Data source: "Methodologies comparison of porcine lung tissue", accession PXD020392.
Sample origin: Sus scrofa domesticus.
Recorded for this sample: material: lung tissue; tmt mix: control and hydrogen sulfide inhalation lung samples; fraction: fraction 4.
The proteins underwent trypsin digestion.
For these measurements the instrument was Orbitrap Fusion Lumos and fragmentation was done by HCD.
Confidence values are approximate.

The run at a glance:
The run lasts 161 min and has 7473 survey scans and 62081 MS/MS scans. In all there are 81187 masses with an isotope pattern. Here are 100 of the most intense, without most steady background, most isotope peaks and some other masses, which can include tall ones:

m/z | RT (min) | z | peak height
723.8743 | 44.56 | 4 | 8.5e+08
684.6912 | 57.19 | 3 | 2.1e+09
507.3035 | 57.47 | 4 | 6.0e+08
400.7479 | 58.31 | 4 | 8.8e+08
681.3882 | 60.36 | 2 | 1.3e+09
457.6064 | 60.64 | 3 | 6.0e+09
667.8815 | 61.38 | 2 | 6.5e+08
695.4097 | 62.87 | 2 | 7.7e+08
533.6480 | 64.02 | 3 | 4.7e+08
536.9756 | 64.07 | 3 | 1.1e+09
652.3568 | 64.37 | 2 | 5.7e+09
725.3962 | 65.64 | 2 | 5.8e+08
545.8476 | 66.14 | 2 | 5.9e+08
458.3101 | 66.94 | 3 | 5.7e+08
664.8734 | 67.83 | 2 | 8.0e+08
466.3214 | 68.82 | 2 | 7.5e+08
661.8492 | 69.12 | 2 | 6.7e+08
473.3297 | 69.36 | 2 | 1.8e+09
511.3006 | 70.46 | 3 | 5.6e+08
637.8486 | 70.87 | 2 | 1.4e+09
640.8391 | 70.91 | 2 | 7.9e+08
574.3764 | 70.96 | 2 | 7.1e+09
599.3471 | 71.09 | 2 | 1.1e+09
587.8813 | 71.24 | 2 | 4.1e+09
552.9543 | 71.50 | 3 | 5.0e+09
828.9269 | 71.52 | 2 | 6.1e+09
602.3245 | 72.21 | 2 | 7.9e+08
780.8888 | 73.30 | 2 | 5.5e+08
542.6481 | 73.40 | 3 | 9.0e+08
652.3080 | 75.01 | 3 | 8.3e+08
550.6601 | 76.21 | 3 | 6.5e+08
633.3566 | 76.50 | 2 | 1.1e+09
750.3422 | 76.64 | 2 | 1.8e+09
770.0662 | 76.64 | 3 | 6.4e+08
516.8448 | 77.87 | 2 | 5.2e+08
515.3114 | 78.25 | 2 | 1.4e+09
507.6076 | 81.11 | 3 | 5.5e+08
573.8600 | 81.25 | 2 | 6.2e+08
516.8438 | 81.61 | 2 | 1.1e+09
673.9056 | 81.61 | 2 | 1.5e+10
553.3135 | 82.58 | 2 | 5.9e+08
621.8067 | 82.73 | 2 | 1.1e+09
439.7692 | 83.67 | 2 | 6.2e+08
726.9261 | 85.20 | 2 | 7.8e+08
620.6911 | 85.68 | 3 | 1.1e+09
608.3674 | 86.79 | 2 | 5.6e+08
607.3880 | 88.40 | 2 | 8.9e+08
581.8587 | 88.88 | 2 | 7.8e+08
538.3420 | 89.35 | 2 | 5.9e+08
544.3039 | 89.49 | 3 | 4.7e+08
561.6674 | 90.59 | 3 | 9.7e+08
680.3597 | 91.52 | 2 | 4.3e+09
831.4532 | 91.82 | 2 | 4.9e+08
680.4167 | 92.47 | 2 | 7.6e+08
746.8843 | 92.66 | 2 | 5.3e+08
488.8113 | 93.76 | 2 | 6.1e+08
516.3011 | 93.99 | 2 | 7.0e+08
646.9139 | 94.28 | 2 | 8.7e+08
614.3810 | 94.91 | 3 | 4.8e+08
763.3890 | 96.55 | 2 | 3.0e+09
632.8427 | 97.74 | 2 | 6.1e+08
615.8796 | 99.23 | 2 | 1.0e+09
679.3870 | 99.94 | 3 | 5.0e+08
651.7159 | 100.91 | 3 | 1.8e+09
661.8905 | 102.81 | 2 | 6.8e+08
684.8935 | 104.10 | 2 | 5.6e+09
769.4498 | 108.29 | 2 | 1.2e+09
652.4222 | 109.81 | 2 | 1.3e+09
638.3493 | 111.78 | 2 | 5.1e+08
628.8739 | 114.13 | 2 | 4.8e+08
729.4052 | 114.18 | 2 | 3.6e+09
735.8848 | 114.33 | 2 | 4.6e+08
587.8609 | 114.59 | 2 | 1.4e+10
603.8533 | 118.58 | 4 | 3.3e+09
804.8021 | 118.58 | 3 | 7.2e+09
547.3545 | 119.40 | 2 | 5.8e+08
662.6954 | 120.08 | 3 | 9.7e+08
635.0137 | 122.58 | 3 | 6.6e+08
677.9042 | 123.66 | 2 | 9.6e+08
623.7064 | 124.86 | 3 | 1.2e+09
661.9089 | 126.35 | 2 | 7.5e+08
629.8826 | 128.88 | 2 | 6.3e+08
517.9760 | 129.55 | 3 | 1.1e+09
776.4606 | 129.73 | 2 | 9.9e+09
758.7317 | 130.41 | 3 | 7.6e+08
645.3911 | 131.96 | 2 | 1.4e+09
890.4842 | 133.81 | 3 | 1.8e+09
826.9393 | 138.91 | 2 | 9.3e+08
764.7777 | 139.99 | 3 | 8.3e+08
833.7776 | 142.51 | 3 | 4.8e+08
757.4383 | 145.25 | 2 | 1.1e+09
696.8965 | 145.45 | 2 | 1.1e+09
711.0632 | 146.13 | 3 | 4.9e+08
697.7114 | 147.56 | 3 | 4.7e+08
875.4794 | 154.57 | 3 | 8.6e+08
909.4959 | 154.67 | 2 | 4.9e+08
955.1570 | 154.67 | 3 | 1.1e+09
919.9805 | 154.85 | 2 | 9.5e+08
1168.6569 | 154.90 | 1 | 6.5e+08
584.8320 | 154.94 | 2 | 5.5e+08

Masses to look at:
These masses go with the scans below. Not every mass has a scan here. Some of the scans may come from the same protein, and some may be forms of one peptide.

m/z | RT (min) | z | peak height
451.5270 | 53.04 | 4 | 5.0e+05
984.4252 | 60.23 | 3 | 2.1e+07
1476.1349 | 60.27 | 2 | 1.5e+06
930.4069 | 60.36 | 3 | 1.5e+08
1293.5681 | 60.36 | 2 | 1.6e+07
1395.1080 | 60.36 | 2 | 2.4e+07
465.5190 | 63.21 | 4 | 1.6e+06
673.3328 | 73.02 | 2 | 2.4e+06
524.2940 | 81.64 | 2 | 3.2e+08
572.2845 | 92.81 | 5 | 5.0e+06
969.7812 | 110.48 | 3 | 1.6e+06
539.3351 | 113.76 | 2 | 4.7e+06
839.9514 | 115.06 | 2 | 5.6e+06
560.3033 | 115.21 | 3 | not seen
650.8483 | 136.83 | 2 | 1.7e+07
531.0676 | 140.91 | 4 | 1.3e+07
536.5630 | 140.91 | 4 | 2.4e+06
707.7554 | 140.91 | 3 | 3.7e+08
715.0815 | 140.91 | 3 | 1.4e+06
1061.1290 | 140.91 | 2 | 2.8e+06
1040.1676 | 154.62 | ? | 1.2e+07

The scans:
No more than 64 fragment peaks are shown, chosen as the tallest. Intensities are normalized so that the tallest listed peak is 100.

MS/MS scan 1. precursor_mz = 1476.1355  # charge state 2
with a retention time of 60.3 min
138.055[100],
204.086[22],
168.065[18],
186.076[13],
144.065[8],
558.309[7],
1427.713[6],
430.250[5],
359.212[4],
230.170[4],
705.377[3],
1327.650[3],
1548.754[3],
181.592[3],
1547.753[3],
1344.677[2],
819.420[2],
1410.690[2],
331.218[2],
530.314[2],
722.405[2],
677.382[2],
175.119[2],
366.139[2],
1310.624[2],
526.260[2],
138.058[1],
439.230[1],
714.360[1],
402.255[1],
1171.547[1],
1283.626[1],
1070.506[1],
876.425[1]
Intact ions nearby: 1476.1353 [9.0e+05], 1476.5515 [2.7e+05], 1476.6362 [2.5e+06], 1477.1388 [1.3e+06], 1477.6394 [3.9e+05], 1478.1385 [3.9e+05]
Identified fragments:
  175.119 y_1 +R
  439.230 y_3 +TY
  526.260 y_4 +S
  359.212 b_1 +(+229.16)-E
  430.250 b_2 +A
  558.309 b_3 +Q
  705.377 b_4 +F
  819.420 b_5 +N
  331.218 a_1
  402.255 a_2
  530.314 a_3
  677.382 a_4
  138.055 ox HexNAc fragment
  144.065 ox HexNAc fragment
  168.065 ox HexNAc-2H2O
  186.076 ox HexNAc-H2O
  204.086 ox HexNAc
  366.139 ox HexHexNAc
  1344.677 Y0
  1547.753 Y1
  230.170 intact tag
  1548.754 Y1 iso1
Call: (+229.16)-EAQFNSTYR plus an N-glycan near 1607 Da; its composition is open - very likely, 90%

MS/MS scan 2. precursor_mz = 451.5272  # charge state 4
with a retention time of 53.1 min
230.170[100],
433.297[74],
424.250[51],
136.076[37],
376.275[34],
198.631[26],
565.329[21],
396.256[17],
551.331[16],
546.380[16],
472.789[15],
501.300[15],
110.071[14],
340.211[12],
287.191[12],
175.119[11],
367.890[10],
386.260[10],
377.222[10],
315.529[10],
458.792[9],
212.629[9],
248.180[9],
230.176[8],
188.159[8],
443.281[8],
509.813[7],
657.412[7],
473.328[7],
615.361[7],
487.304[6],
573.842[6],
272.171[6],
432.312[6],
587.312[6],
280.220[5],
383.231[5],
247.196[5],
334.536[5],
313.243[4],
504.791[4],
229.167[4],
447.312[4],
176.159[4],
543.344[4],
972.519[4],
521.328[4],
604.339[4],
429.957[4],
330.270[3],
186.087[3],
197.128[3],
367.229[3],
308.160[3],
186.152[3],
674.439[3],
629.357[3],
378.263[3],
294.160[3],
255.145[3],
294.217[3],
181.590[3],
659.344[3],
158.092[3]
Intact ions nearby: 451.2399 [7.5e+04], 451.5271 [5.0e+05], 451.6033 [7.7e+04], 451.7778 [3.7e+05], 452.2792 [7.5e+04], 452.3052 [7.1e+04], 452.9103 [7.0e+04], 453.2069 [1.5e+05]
Identified fragments:
  376.275 y_1 +K(+229.16)
  433.297 y_2 +G
  546.380 y_3 +I
  674.439 y_4 +Q
  287.191 b_1 +(+229.16)-G
  424.250 b_2 +H
  212.629 b_2^2
  587.312 b_3 +Y
  294.160 b_3^2
  472.789 b_4^2 +K(+229.16)
  315.529 b_4^3
  501.300 b_5^2 +G
  334.536 b_5^3
  565.329 b_6^2 +Q
  377.222 b_6^3
  629.357 b_7^2 +Q
  657.412 y_4-NH3
  396.256 a_2
  158.092 internal GQ-CO
  186.087 internal GQ
  521.328 internal YK(+229.16)
  543.344 internal K(+229.16)GQ
  110.071 Imm-H
  136.076 Imm-Y
  230.170 intact tag
Call: (+229.16)-GHYK(+229.16)GQQIGK(+229.16) - near certain, 99%

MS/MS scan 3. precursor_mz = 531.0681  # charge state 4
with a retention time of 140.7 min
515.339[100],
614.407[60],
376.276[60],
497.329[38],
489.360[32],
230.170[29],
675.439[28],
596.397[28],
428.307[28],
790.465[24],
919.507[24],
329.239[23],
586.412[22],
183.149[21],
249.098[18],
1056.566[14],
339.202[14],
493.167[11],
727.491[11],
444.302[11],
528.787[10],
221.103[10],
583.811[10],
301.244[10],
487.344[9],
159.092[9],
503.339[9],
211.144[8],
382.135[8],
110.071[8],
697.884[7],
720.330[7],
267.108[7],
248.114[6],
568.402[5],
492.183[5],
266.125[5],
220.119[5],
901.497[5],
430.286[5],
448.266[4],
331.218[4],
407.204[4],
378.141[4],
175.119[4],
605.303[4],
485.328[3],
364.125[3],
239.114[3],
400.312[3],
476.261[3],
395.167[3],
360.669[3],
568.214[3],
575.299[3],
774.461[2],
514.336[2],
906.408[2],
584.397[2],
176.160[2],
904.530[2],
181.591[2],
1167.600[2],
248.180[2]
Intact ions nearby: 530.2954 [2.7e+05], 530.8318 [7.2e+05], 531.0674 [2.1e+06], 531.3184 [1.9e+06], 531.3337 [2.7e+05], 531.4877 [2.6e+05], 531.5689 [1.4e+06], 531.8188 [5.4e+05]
Identified fragments:
  376.276 y_1 +K(+229.16)
  489.360 y_2 +L
  675.439 y_3 +W
  790.465 y_4 +D
  919.507 y_5 +E
  1056.566 y_6 +H
  528.787 y_6^2
  697.884 y_9^2 +PIQ
  329.239 b_1 +(+229.16)-V
  428.307 b_2 +V
  515.339 b_3 +S
  614.407 b_4 +V
  727.491 b_5 +L
  901.497 y_5-H2O
  1167.600 y_7-NH3
  583.811 y_7-H2O^2
  497.329 b_3-H2O
  596.397 b_4-H2O
  301.244 a_1
  400.312 a_2
  487.344 a_3
  586.412 a_4
  183.149 internal LP-CO
  211.144 internal LP
  239.114 internal HE-CO
  249.098 internal HE-H2O
  266.125 internal QH
  267.108 internal HE
  339.202 internal PIQ
  364.125 internal HED-H2O
  382.135 internal HED
  395.167 internal QHE
  476.261 internal PIQH
  568.214 internal HEDW
  605.303 internal PIQHE
  720.330 internal PIQHED
  110.071 Imm-H
  159.092 Imm-W
  230.170 intact tag
Call: (+229.16)-VVSVLPIQHEDWLK(+229.16) - near certain, 99%

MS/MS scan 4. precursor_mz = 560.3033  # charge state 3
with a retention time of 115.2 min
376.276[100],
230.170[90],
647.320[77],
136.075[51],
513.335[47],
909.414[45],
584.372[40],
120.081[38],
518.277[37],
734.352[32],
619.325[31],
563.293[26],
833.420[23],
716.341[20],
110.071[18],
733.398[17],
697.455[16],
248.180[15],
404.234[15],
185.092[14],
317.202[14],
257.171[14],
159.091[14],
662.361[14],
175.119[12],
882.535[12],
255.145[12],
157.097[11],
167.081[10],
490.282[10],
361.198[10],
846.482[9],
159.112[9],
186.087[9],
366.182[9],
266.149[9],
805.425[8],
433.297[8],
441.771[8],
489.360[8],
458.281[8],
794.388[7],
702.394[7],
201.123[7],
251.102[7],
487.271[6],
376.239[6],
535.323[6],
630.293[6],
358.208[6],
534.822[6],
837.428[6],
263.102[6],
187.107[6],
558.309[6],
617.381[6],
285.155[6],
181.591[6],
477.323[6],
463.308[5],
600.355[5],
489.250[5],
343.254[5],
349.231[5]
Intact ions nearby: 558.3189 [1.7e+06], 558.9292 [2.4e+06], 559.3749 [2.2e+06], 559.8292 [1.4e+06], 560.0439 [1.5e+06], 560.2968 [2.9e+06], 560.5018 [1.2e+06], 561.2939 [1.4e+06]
Identified fragments:
  175.119 y_1 +R
  563.293 y_5
  662.361 y_6 +V
  733.398 y_7 +A
  846.482 y_8 +L
  317.202 b_1 +(+229.16)-S
  647.320 b_4 +TND
  734.352 b_5 +S
  833.420 b_6 +V
  255.145 y_2-NH3
  489.250 y_4-NH3
  630.293 b_4-NH3
  716.341 b_5-H2O
  619.325 a_4
  805.425 a_6
  120.081 Imm-F
  230.170 intact tag
Call: (+229.16)-STNDSVLAVGFSPR - near certain, 99%

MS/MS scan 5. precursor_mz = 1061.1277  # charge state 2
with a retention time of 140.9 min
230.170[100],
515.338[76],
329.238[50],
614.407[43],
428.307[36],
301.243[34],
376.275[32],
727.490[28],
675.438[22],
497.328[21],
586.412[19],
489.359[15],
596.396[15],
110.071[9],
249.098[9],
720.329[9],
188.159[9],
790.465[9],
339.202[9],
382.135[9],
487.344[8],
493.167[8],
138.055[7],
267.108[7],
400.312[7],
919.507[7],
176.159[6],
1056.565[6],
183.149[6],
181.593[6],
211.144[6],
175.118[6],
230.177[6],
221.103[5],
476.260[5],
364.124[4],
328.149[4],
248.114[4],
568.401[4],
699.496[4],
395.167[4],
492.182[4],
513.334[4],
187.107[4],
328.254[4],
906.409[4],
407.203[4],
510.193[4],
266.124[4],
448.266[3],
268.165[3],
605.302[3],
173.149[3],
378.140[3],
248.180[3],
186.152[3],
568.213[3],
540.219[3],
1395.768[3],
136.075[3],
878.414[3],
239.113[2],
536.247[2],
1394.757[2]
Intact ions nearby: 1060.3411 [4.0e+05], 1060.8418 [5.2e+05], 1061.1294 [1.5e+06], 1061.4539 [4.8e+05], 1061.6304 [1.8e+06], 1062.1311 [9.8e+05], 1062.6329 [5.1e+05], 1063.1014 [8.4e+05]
Same neutral mass as scan 3, in a different charge state and at about the same time. Recurring here: that scan's b_4, b_5, y_1, y_2, y_3, y_4, y_5 and y_6.
Identified fragments:
  376.275 y_1 +K(+229.16)
  489.359 y_2 +L
  675.438 y_3 +W
  790.465 y_4 +D
  919.507 y_5 +E
  1056.565 y_6 +H
  1394.757 y_9 +PIQ
  329.238 b_1 +(+229.16)-V
  428.307 b_2 +V
  515.338 b_3 +S
  614.407 b_4 +V
  727.490 b_5 +L
  497.328 b_3-H2O
  596.396 b_4-H2O
  301.243 a_1
  400.312 a_2
  487.344 a_3
  586.412 a_4
  699.496 a_5
  183.149 internal LP-CO
  187.107 internal VS
  211.144 internal LP
  239.113 internal HE-CO
  249.098 internal HE-H2O
  266.124 internal QH
  267.108 internal HE
  339.202 internal PIQ
  364.124 internal HED-H2O
  382.135 internal HED
  395.167 internal QHE
  476.260 internal PIQH
  510.193 internal QHED
  568.213 internal HEDW
  605.302 internal PIQHE
  720.329 internal PIQHED
  110.071 Imm-H
  230.170 intact tag
  1395.768 y_9 iso1
Call: (+229.16)-VVSVLPIQHEDWLK(+229.16) - near certain, 99%

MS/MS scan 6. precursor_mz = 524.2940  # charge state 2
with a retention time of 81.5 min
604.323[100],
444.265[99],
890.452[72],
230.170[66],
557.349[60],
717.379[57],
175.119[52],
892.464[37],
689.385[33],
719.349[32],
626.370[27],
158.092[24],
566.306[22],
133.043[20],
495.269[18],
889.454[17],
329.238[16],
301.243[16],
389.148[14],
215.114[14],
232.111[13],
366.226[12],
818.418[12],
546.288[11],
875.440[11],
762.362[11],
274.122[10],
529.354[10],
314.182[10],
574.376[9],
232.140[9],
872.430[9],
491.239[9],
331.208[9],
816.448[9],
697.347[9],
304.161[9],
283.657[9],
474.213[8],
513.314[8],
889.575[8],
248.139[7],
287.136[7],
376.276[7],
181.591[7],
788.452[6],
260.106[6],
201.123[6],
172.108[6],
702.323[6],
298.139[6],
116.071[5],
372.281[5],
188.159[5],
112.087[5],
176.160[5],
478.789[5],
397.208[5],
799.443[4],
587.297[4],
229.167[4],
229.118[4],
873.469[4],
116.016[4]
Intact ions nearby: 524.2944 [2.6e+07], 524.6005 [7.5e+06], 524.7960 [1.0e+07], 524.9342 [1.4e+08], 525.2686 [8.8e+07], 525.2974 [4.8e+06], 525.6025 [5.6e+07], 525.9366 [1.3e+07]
Identified fragments:
  175.119 y_1 +R
  232.140 y_2 +G
  331.208 y_3 +V
  491.239 y_4 +C(+57.02)
  604.323 y_5 +L
  719.349 y_6 +D
  329.238 b_1 +(+229.16)-V
  444.265 b_2 +D
  557.349 b_3 +L
  717.379 b_4 +C(+57.02)
  816.448 b_5 +V
  873.469 b_6 +G
  158.092 y_1-NH3
  215.114 y_2-NH3
  314.182 y_3-NH3
  474.213 y_4-NH3
  587.297 y_5-NH3
  702.323 y_6-NH3
  301.243 a_1
  529.354 a_3
  689.385 a_4
  788.452 a_5
  201.123 internal DL-CO
  229.118 internal DL
  232.111 internal C(+57.02)V-CO
  260.106 internal C(+57.02)V
  274.122 internal LC(+57.02)
  389.148 internal DLC(+57.02)
  112.087 Imm-R-NH3
  133.043 Imm-C(cam)
  230.170 intact tag
Call: (+229.16)-VDLC(+57.02)VGR - near certain, 99%

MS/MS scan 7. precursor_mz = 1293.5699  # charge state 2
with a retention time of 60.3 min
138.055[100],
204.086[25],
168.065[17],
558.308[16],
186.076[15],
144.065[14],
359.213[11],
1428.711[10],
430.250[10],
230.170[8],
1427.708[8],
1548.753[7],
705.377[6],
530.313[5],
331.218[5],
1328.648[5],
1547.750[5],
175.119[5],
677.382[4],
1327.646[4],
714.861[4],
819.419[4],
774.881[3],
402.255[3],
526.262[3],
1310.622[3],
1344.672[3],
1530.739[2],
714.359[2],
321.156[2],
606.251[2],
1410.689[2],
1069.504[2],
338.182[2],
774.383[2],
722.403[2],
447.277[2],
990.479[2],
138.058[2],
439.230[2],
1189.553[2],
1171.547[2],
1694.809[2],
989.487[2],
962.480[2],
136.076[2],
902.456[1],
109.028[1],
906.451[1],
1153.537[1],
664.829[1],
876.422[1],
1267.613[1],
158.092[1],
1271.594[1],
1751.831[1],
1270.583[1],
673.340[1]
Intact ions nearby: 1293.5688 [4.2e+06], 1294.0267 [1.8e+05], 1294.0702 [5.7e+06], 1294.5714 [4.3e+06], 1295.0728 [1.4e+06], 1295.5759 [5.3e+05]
Identified fragments:
  175.119 y_1 +R
  338.182 y_2 +Y
  439.230 y_3 +T
  526.262 y_4 +S
  359.213 b_1 +(+229.16)-E
  430.250 b_2 +A
  558.308 b_3 +Q
  705.377 b_4 +F
  819.419 b_5 +N
  906.451 b_6 +S
  158.092 y_1-NH3
  321.156 y_2-NH3
  989.487 b_7-H2O
  990.479 b_7-NH3
  1153.537 b_8-NH3
  331.218 a_1
  402.255 a_2
  530.313 a_3
  677.382 a_4
  138.055 ox HexNAc fragment
  144.065 ox HexNAc fragment
  168.065 ox HexNAc-2H2O
  186.076 ox HexNAc-H2O
  204.086 ox HexNAc
  774.383 Y1^2
  1344.672 Y0
  1547.750 Y1
  136.076 Imm-Y
  230.170 intact tag
  774.881 Y1^2 iso1
  1548.753 Y1 iso1
Call: (+229.16)-EAQFNSTYR plus an N-glycan near 1241 Da; its composition is open - very likely, 90%

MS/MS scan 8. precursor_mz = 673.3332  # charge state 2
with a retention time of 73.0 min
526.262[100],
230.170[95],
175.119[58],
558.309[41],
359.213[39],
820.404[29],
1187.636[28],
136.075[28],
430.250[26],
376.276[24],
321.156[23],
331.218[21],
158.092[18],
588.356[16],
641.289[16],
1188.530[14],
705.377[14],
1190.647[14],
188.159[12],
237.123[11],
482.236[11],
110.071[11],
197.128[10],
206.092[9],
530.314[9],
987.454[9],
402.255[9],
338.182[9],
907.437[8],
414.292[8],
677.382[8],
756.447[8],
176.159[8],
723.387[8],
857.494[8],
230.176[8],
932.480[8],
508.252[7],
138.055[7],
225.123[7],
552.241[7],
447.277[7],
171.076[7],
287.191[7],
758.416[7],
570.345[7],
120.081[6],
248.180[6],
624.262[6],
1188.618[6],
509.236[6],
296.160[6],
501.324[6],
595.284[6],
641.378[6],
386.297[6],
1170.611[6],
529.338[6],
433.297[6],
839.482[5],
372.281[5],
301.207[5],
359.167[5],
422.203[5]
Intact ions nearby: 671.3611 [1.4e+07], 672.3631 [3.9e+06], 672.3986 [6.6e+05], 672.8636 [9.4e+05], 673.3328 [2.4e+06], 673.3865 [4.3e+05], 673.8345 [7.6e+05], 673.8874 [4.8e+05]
Identified fragments:
  175.119 y_1 +R
  338.182 y_2 +Y
  526.262 y_4 +ST
  641.289 y_5 +N(+0.98)
  987.454 y_8 +AQF
  359.213 b_1 +(+229.16)-E
  430.250 b_2 +A
  558.309 b_3 +Q
  705.377 b_4 +F
  820.404 b_5 +N(+0.98)
  907.437 b_6 +S
  158.092 y_1-NH3
  321.156 y_2-NH3
  422.203 y_3-NH3
  508.252 y_4-H2O
  509.236 y_4-NH3
  624.262 y_5-NH3
  331.218 a_1
  402.255 a_2
  530.314 a_3
  677.382 a_4
  120.081 Imm-F
  136.075 Imm-Y
  230.170 intact tag
Call: (+229.16)-EAQFN(+0.98)STYR - near certain, 99%

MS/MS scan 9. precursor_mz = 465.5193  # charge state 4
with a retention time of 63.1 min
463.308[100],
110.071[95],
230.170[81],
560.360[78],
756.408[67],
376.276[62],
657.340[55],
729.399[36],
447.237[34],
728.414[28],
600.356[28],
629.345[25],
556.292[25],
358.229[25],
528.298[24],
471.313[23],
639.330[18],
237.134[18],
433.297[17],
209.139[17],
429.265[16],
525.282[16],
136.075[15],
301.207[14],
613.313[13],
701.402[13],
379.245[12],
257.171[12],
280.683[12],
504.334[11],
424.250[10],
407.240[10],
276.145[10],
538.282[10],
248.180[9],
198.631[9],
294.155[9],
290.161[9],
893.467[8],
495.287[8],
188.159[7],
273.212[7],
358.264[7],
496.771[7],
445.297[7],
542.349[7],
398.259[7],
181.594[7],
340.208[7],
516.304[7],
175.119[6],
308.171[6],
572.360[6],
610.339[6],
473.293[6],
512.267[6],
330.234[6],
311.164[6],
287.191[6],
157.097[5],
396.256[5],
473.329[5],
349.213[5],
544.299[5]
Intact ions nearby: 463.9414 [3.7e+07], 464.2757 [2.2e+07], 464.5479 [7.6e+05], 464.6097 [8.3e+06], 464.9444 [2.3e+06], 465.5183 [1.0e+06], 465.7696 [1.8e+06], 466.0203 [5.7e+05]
Identified fragments:
  376.276 y_1 +K(+229.16)
  463.308 y_2 +S
  560.360 y_3 +P
  280.683 y_3^2
  349.213 y_4^2 +H
  301.207 b_1 +(+229.16)-A
  556.292 b_4 +N(-17.03)GT
  657.340 b_5 +T
  756.408 b_6 +V
  893.467 b_7 +H
  447.237 b_7^2
  496.771 b_8^2 +V
  525.282 b_9^2 +G
  358.264 y_1-H2O
  445.297 y_2-H2O
  542.349 y_3-H2O
  340.208 y_4-H2O^2
  538.282 b_4-H2O
  639.330 b_5-H2O
  273.212 a_1
  528.298 a_4
  629.345 a_5
  728.414 a_6
  157.097 internal VG
  209.139 internal VH-CO
  237.134 internal VH
  294.155 internal HVG
  308.171 internal GIH
  407.240 internal HVGI
  110.071 Imm-H
  230.170 intact tag
Call: (+229.16)-AN(-17.03)GTTVHVGIHPSK(+229.16) - likely, 70% or none of these - long shot, 30%

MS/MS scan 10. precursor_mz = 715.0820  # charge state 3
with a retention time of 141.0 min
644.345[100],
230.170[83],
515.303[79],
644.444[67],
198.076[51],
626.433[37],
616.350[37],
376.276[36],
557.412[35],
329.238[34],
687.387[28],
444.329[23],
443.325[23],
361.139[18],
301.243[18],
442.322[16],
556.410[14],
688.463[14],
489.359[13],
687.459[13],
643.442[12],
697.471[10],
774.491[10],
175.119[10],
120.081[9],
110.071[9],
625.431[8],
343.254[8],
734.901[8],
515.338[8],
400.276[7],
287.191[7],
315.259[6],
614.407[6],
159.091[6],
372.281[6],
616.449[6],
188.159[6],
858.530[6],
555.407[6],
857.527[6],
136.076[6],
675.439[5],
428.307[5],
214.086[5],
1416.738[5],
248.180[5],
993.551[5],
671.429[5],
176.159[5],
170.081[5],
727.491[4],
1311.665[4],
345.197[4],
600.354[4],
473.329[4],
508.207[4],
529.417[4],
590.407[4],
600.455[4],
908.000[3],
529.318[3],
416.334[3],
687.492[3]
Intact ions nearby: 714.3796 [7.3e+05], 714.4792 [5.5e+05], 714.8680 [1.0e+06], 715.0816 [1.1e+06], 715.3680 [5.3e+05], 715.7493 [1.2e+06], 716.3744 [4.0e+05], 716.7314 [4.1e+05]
Against scan 3, the neutral mass is about 21.98 Da heavier. Shared peaks include scan 3's b_1, b_2, b_3, b_4, b_5, y_1, y_2 and y_3.
Identified fragments:
  376.276 y_1 +K(+229.16)
  489.359 y_2 +L
  675.439 y_3 +W
  1416.738 y_9
  908.000 y_13^2
  329.238 b_1 +(+229.16)-V
  428.307 b_2 +V
  515.338 b_3 +S
  614.407 b_4 +V
  727.491 b_5 +L
  734.901 b_11^2
  301.243 a_1
  110.071 Imm-H
  159.091 Imm-W
  230.170 intact tag
Call: (+229.16)-VVSVLPIQHEDWLK(+229.16) with a sodium ion in place of a proton (+21.982 Da) (unlocalised) - very likely, 90%

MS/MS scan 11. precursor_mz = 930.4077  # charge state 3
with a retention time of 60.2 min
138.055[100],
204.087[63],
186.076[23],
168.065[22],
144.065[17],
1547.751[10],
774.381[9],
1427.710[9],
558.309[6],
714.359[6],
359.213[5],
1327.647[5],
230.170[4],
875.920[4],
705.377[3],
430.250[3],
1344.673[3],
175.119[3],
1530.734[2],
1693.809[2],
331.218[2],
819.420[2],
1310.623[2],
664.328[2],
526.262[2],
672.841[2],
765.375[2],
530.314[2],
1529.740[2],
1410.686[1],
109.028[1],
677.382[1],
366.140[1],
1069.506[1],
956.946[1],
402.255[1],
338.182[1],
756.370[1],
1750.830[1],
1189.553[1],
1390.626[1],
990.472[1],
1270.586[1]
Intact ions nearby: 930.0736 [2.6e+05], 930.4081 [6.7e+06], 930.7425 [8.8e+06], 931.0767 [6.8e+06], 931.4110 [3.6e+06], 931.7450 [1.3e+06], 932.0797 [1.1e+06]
Identified fragments:
  175.119 y_1 +R
  338.182 y_2 +Y
  526.262 y_4 +ST
  359.213 b_1 +(+229.16)-E
  430.250 b_2 +A
  558.309 b_3 +Q
  705.377 b_4 +F
  819.420 b_5 +N
  990.472 b_7-NH3
  331.218 a_1
  402.255 a_2
  530.314 a_3
  677.382 a_4
  138.055 ox HexNAc fragment
  144.065 ox HexNAc fragment
  168.065 ox HexNAc-2H2O
  186.076 ox HexNAc-H2O
  204.087 ox HexNAc
  366.140 ox HexHexNAc
  672.841 Y0^2
  774.381 Y1^2
  875.920 Y2^2
  956.946 Y3^2
  1344.673 Y0
  1547.751 Y1
  1693.809 Y1+Fuc
  1750.830 Y2
  230.170 intact tag
Call: (+229.16)-EAQFN(+1444.53)STYR - very likely, 90%

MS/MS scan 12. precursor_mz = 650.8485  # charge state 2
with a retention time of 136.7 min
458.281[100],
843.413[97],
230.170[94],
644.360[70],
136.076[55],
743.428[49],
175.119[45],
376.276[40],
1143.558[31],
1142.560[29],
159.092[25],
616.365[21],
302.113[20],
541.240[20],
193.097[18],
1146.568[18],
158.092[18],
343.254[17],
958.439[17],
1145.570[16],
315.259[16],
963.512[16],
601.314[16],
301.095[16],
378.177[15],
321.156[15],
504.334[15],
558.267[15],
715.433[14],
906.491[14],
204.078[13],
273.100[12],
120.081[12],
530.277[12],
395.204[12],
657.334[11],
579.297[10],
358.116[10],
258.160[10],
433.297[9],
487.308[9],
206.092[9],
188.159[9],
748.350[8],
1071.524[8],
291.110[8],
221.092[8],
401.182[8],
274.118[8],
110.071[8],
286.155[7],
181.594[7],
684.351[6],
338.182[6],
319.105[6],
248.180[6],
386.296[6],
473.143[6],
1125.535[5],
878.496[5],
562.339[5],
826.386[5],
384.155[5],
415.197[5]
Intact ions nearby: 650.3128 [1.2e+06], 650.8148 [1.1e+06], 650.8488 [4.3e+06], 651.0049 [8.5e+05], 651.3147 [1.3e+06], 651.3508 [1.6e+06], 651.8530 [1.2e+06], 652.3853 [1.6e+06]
Identified fragments:
  175.119 y_1 +R
  338.182 y_2 +Y
  395.204 y_3 +G
  558.267 y_4 +Y
  657.334 y_5 +V
  843.413 y_6 +W
  958.439 y_7 +D
  343.254 b_1 +(+229.16)-L
  458.281 b_2 +D
  644.360 b_3 +W
  743.428 b_4 +V
  906.491 b_5 +Y
  963.512 b_6 +G
  158.092 y_1-NH3
  321.156 y_2-NH3
  378.177 y_3-NH3
  541.240 y_4-NH3
  826.386 y_6-NH3
  315.259 a_1
  616.365 a_3
  715.433 a_4
  878.496 a_5
  193.097 internal YG-CO
  221.092 internal YG
  258.160 internal WV-CO
  274.118 internal DW-CO
  286.155 internal WV
  302.113 internal DW
  384.155 internal YGY
  401.182 internal DWV
  136.076 Imm-Y
  159.092 Imm-W
  230.170 intact tag
Call: (+229.16)-LDWVYGYR - near certain, 99%
Probable second peptide in the scan: (+229.16)-DGQAM(+15.99)LWDLNEGK(+229.16), 3+, precursor 651.00. Ions: y_1 376.276, y_2 433.297, b_3 530.277, y_3 562.339, b_4 601.314, b_5 748.350

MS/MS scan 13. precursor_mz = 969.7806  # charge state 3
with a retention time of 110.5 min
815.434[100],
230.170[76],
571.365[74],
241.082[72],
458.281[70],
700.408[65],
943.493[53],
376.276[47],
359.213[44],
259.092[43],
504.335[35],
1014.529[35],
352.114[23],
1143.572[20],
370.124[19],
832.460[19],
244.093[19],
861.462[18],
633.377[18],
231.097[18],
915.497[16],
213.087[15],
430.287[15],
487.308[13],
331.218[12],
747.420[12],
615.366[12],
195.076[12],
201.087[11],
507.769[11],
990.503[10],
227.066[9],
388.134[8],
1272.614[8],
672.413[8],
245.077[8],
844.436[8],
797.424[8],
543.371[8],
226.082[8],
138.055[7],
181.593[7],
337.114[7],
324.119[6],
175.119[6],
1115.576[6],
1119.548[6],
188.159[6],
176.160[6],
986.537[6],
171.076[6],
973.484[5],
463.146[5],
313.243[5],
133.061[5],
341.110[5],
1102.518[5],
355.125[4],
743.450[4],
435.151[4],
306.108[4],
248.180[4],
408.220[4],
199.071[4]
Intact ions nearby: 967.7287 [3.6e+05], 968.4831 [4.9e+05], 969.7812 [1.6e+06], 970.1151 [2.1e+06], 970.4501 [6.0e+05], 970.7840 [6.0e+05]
Identified fragments:
  376.276 y_1 +K(+229.16)
  504.335 y_2 +Q
  633.377 y_3 +E
  747.420 y_4 +N
  861.462 y_5 +N
  990.503 y_6 +E
  1119.548 y_7 +E
  359.213 b_1 +(+229.16)-E
  458.281 b_2 +V
  571.365 b_3 +L
  700.408 b_4 +E
  815.434 b_5 +D
  943.493 b_6 +Q
  1014.529 b_7 +A
  1143.572 b_8 +E
  1272.614 b_9 +E
  487.308 y_2-NH3
  615.366 y_3-H2O
  844.436 y_5-NH3
  973.484 y_6-NH3
  1102.518 y_7-NH3
  797.424 b_5-H2O
  331.218 a_1
  430.287 a_2
  543.371 a_3
  672.413 a_4
  915.497 a_6
  986.537 a_7
  1115.576 a_8
  201.087 internal AE
  227.066 internal ED-H2O
  231.097 internal EE-CO
  241.082 internal EE-H2O
  244.093 internal DQ
  245.077 internal ED
  259.092 internal EE
  370.124 internal EEE-H2O
  388.134 internal EEE
  230.170 intact tag
Call: (+229.16)-EVLEDQAEEEEEEEENNEQK(+229.16) - near certain, 99%

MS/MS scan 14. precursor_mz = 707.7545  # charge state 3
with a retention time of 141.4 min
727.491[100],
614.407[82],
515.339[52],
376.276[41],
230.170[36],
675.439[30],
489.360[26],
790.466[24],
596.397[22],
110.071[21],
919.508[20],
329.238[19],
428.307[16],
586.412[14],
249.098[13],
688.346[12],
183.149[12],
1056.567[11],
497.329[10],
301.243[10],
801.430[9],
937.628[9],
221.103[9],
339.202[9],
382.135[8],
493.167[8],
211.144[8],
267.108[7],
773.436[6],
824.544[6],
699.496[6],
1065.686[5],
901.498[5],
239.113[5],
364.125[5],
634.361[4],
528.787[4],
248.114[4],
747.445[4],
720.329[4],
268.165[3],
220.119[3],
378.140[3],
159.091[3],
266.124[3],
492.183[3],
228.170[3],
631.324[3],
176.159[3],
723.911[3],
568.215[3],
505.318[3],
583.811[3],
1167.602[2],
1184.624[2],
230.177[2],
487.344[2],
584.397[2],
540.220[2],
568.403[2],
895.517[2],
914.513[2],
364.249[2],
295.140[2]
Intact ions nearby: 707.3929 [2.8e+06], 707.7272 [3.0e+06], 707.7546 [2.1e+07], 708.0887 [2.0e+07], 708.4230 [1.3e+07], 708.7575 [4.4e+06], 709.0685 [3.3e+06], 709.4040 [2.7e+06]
The same neutral mass as scan 5, in a different charge state. The peaks in common include scan 5's b_4, b_5, y_1, y_2, y_3, y_4, y_5 and y_6.
Identified fragments:
  376.276 y_1 +K(+229.16)
  489.360 y_2 +L
  675.439 y_3 +W
  790.466 y_4 +D
  919.508 y_5 +E
  1056.567 y_6 +H
  528.787 y_6^2
  1184.624 y_7 +Q
  329.238 b_1 +(+229.16)-V
  428.307 b_2 +V
  515.339 b_3 +S
  614.407 b_4 +V
  727.491 b_5 +L
  824.544 b_6 +P
  937.628 b_7 +I
  1065.686 b_8 +Q
  723.911 b_11^2 +HED
  773.436 y_4-NH3
  901.498 y_5-H2O
  1167.602 y_7-NH3
  583.811 y_7-H2O^2
  497.329 b_3-H2O
  596.397 b_4-H2O
  301.243 a_1
  487.344 a_3
  586.412 a_4
  699.496 a_5
  183.149 internal LP-CO
  211.144 internal LP
  239.113 internal HE-CO
  249.098 internal HE-H2O
  266.124 internal QH
  267.108 internal HE
  339.202 internal PIQ
  364.125 internal HED-H2O
  382.135 internal HED
  568.215 internal HEDW
  720.329 internal PIQHED
  110.071 Imm-H
  159.091 Imm-W
  230.170 intact tag
Call: (+229.16)-VVSVLPIQHEDWLK(+229.16) - near certain, 99%

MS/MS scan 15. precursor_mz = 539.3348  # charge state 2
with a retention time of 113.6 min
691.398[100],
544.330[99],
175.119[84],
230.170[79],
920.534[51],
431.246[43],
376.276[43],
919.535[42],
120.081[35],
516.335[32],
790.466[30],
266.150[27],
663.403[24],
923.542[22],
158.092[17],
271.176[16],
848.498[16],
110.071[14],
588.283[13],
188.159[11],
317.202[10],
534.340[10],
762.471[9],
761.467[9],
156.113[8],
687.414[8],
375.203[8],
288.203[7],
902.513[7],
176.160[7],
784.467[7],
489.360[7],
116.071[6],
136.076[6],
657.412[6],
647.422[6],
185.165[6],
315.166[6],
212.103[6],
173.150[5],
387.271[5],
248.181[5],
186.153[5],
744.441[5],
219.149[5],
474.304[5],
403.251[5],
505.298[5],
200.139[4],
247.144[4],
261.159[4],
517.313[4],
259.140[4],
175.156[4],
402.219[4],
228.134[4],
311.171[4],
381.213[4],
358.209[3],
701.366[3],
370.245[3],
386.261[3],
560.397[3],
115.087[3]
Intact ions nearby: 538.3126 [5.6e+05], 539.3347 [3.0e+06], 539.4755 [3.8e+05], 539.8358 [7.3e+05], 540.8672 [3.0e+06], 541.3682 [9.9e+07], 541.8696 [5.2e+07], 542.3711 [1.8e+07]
Identified fragments:
  175.119 y_1 +R
  288.203 y_2 +L
  387.271 y_3 +V
  534.340 y_4 +F
  647.422 y_5 +L
  761.467 y_6 +N
  317.202 b_1 +(+229.16)-S
  431.246 b_2 +N
  544.330 b_3 +L
  691.398 b_4 +F
  790.466 b_5 +V
  158.092 y_1-NH3
  271.176 y_2-NH3
  370.245 y_3-NH3
  517.313 y_4-NH3
  744.441 y_6-NH3
  403.251 a_2
  516.335 a_3
  663.403 a_4
  762.471 a_5
  200.139 internal NL-CO
  219.149 internal FV-CO
  228.134 internal NL
  247.144 internal FV
  261.159 internal LF
  375.203 internal NLF
  120.081 Imm-F
  230.170 intact tag
Call: (+229.16)-SNLFVLR - near certain, 99%

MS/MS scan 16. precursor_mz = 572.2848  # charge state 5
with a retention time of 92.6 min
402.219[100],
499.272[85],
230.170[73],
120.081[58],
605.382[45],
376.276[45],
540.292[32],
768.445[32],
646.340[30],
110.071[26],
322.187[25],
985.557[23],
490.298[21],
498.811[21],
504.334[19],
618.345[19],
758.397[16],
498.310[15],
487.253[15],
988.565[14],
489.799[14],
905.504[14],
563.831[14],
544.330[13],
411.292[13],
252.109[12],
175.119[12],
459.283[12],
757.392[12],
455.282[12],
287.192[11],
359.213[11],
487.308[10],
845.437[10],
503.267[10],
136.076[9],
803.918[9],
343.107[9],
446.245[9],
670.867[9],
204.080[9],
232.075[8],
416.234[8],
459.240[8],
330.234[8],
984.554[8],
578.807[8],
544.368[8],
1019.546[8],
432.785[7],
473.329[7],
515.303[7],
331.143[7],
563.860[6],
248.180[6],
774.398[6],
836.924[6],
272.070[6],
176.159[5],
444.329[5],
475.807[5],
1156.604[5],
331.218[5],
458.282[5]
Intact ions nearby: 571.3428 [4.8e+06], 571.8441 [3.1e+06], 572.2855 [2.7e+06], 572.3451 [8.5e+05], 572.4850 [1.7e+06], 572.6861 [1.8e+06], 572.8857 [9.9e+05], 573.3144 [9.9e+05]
Identified fragments:
  376.276 y_1 +K(+229.16)
  504.334 y_2 +Q
  605.382 y_3 +T
  768.445 y_4 +Y
  905.504 y_5 +H
  1019.546 y_6 +N
  1156.604 y_7 +H
  578.807 y_7^2
  670.867 y_9^2 +AL
  803.918 y_11^2 +HE
  287.192 b_1 +(+229.16)-G
  402.219 b_2 +D
  499.272 b_3 +P
  646.340 b_4 +F
  774.398 b_5 +Q
  487.308 y_2-NH3
  618.345 a_4
  204.080 internal C(+57.02)A-CO
  232.075 internal C(+57.02)A
  252.109 internal HN
  322.187 internal ALH
  331.143 internal C(+57.02)AV
  110.071 Imm-H
  120.081 Imm-F
  136.076 Imm-Y
  230.170 intact tag
Call: (+229.16)-GDPFQC(+57.02)AVM(+15.99)HEALHNHYTQK(+229.16) - near certain, 99%

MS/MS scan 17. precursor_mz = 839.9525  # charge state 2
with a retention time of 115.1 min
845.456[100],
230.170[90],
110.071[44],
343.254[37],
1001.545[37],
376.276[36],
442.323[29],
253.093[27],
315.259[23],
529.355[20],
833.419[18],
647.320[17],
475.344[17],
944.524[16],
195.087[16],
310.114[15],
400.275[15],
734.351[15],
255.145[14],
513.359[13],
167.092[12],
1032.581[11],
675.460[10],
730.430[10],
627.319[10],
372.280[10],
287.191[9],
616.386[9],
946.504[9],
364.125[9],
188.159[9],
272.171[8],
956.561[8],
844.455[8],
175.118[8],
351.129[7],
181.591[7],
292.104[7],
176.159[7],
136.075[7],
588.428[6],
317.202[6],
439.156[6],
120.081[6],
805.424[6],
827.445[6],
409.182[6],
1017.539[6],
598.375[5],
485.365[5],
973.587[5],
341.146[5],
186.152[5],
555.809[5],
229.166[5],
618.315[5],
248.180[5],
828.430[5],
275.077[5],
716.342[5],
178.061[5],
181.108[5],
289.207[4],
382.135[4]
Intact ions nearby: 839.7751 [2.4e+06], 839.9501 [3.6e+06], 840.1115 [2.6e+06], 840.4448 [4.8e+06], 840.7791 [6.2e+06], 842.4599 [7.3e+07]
The same neutral mass as scan 4, in a different charge state and at about the same time. Shared peaks include scan 4's b_1, b_4, b_5, b_6 and y_1.
Identified fragments:
  175.118 y_1 +R
  272.171 y_2 +P
  1032.581 y_10
  317.202 b_1 +(+229.16)-S
  647.320 b_4 +TND
  734.351 b_5 +S
  833.419 b_6 +V
  946.504 b_7 +L
  1017.539 b_8 +A
  255.145 y_2-NH3
  716.342 b_5-H2O
  289.207 a_1
  805.424 a_6
  120.081 Imm-F
  230.170 intact tag
Call: (+229.16)-STNDSVLAVGFSPR - very likely, 90%

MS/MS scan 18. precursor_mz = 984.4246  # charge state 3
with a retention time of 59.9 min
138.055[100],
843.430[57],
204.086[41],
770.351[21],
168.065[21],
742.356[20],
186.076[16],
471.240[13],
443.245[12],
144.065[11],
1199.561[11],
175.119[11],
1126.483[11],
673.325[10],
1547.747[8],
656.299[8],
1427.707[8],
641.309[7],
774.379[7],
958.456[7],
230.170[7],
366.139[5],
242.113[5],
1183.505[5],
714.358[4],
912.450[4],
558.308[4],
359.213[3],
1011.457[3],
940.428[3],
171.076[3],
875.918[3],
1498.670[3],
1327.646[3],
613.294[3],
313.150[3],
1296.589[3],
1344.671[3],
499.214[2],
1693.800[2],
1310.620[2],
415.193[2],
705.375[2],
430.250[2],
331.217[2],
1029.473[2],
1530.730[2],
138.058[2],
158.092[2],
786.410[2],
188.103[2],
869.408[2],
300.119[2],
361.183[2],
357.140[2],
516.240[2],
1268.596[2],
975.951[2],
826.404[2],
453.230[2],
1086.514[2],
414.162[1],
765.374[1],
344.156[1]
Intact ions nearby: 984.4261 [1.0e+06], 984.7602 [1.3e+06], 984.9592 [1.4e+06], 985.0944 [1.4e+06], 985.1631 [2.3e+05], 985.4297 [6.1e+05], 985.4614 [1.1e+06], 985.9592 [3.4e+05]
Identified fragments:
  175.119 y_1 +R
  359.213 b_1 +(+229.16)-E
  430.250 b_2 +A
  558.308 b_3 +Q
  705.375 b_4 +F
  158.092 y_1-NH3
  770.351 y_6-NH3
  331.217 a_1
  138.055 ox HexNAc fragment
  144.065 ox HexNAc fragment
  168.065 ox HexNAc-2H2O
  186.076 ox HexNAc-H2O
  204.086 ox HexNAc
  366.139 ox HexHexNAc
  774.379 Y1^2
  875.918 Y2^2
  1344.671 Y0
  1547.747 Y1
  1693.800 Y1+Fuc
  230.170 intact tag
Call: (+229.16)-EAQFN(+1606.59)STYR - very likely, 90%

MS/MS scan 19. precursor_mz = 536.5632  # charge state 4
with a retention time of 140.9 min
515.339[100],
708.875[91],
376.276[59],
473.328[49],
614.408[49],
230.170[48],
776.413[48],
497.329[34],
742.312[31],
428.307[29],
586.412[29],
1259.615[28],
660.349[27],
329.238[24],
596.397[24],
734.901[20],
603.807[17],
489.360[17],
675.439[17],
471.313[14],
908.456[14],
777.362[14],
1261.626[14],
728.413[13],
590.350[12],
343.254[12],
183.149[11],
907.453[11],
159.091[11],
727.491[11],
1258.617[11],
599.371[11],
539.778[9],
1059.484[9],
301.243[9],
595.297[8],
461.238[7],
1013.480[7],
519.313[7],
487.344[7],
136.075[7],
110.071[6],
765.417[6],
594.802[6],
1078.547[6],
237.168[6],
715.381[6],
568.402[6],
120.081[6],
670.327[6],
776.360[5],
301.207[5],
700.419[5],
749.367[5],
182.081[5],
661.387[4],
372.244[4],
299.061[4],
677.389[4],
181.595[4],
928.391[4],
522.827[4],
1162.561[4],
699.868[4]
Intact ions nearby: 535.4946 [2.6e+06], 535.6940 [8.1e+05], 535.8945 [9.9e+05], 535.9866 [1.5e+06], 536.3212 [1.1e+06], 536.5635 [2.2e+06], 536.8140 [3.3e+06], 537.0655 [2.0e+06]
Same neutral mass as scan 10, at another charge and at about the same time. Shared peaks include that scan's b_2, b_3, b_4, b_5, b_11^2, y_1, y_2 and y_3.
Identified fragments:
  376.276 y_1 +K(+229.16)
  489.360 y_2 +L
  675.439 y_3 +W
  1078.547 y_6 +HE(+21.98)D
  539.778 y_6^2
  603.807 y_7^2 +Q
  660.349 y_8^2 +I
  708.875 y_9^2 +P
  765.417 y_10^2 +L
  329.238 b_1 +(+229.16)-V
  428.307 b_2 +V
  515.339 b_3 +S
  614.408 b_4 +V
  727.491 b_5 +L
  677.389 b_10^2
  734.901 b_11^2 +D
  594.802 y_7-H2O^2
  595.297 y_7-NH3^2
  699.868 y_9-H2O^2
  497.329 b_3-H2O
  596.397 b_4-H2O
  301.243 a_1
  487.344 a_3
  586.412 a_4
  742.312 internal PIQHE(+21.98)D
  110.071 Imm-H
  159.091 Imm-W
  230.170 intact tag
Call: (+229.16)-VVSVLPIQHEDWLK(+229.16), carrying a sodium ion in place of a proton (+21.982 Da) at an undetermined site - very likely, 90%

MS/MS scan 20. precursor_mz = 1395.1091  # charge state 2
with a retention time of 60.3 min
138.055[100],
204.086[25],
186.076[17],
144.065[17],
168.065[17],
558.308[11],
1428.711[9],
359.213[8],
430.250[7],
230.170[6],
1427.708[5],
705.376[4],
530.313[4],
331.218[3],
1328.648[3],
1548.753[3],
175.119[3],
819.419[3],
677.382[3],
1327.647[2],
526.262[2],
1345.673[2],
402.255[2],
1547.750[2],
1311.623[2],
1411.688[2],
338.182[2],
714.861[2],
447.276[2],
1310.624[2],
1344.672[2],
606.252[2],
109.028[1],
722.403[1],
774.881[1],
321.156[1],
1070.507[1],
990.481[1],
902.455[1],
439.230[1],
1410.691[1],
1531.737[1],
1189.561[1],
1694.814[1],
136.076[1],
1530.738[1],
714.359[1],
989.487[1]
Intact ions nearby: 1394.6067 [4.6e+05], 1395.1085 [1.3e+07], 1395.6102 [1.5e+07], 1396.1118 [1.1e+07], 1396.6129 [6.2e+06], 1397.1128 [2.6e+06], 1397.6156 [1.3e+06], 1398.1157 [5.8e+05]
Identified fragments:
  175.119 y_1 +R
  338.182 y_2 +Y
  439.230 y_3 +T
  526.262 y_4 +S
  359.213 b_1 +(+229.16)-E
  430.250 b_2 +A
  558.308 b_3 +Q
  705.376 b_4 +F
  819.419 b_5 +N
  321.156 y_2-NH3
  989.487 b_7-H2O
  990.481 b_7-NH3
  331.218 a_1
  402.255 a_2
  530.313 a_3
  677.382 a_4
  138.055 ox HexNAc fragment
  144.065 ox HexNAc fragment
  168.065 ox HexNAc-2H2O
  186.076 ox HexNAc-H2O
  204.086 ox HexNAc
  1344.672 Y0
  1547.750 Y1
  136.076 Imm-Y
  230.170 intact tag
  1345.673 Y0 iso1
  1548.753 Y1 iso1
Call: (+229.16)-EAQFNSTYR carrying about 1445 Da of N-glycan of unsettled composition - very likely, 90%

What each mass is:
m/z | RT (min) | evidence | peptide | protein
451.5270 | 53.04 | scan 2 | (+229.16)-GHYK(+229.16)GQQIGK(+229.16) | RPL26
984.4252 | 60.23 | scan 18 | (+229.16)-EAQFN(+1606.59)STYR | IGHG
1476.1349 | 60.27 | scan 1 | (+229.16)-EAQFNSTYR, glycosylated (about 1607 Da of glycan, composition uncertain) | IGHG
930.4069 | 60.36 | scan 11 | (+229.16)-EAQFN(+1444.53)STYR | IGHG
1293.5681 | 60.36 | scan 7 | (+229.16)-EAQFNSTYR, glycosylated (about 1241 Da of glycan, composition uncertain) | IGHG
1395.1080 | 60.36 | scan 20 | (+229.16)-EAQFNSTYR, glycosylated (about 1445 Da of glycan, composition uncertain) | IGHG
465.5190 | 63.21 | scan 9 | (+229.16)-AN(-17.03)GTTVHVGIHPSK(+229.16) (uncertain) | RPL26, if the peptide is right
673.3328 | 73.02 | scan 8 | (+229.16)-EAQFN(+0.98)STYR | IGHG
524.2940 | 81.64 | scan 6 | (+229.16)-VDLC(+57.02)VGR | IGHG
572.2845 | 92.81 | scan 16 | (+229.16)-GDPFQC(+57.02)AVM(+15.99)HEALHNHYTQK(+229.16) | IGHG
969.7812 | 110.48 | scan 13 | (+229.16)-EVLEDQAEEEEEEEENNEQK(+229.16) | LAS1 like ribosome biogenesis factor (A0A8D1D0Q7)
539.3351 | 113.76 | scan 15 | (+229.16)-SNLFVLR | EML3
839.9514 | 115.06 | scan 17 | (+229.16)-STNDSVLAVGFSPR | EML3
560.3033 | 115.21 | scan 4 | (+229.16)-STNDSVLAVGFSPR | EML3
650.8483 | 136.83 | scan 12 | (+229.16)-LDWVYGYR | EML3
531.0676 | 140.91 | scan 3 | (+229.16)-VVSVLPIQHEDWLK(+229.16) | IGHG
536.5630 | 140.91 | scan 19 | (+229.16)-VVSVLPIQHEDWLK(+229.16) + a sodium ion in place of a proton (+21.982 Da) (site open) | IGHG
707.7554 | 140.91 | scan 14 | (+229.16)-VVSVLPIQHEDWLK(+229.16) | IGHG
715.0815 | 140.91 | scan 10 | (+229.16)-VVSVLPIQHEDWLK(+229.16), carrying a sodium ion in place of a proton (+21.982 Da) at an undetermined site | IGHG
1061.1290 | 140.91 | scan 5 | (+229.16)-VVSVLPIQHEDWLK(+229.16) | IGHG
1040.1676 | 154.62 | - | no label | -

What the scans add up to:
- Scans 1, 3, 5, 6, 7, 8, 10, 11, 14, 16, 18, 19 and 20: 4 peptides of IgG heavy chain (IGHG, L8B0R9). These scans cover residues 225-231, 299-321 and 428-447 of its 455 residues.
- Scans 4, 12, 15 and 17: 3 peptides of Echinoderm microtubule-associated protein-like 3 (EML3, A0A8D1LH99). These scans cover residues 250-257, 263-269 and 403-416 of its 1036 residues.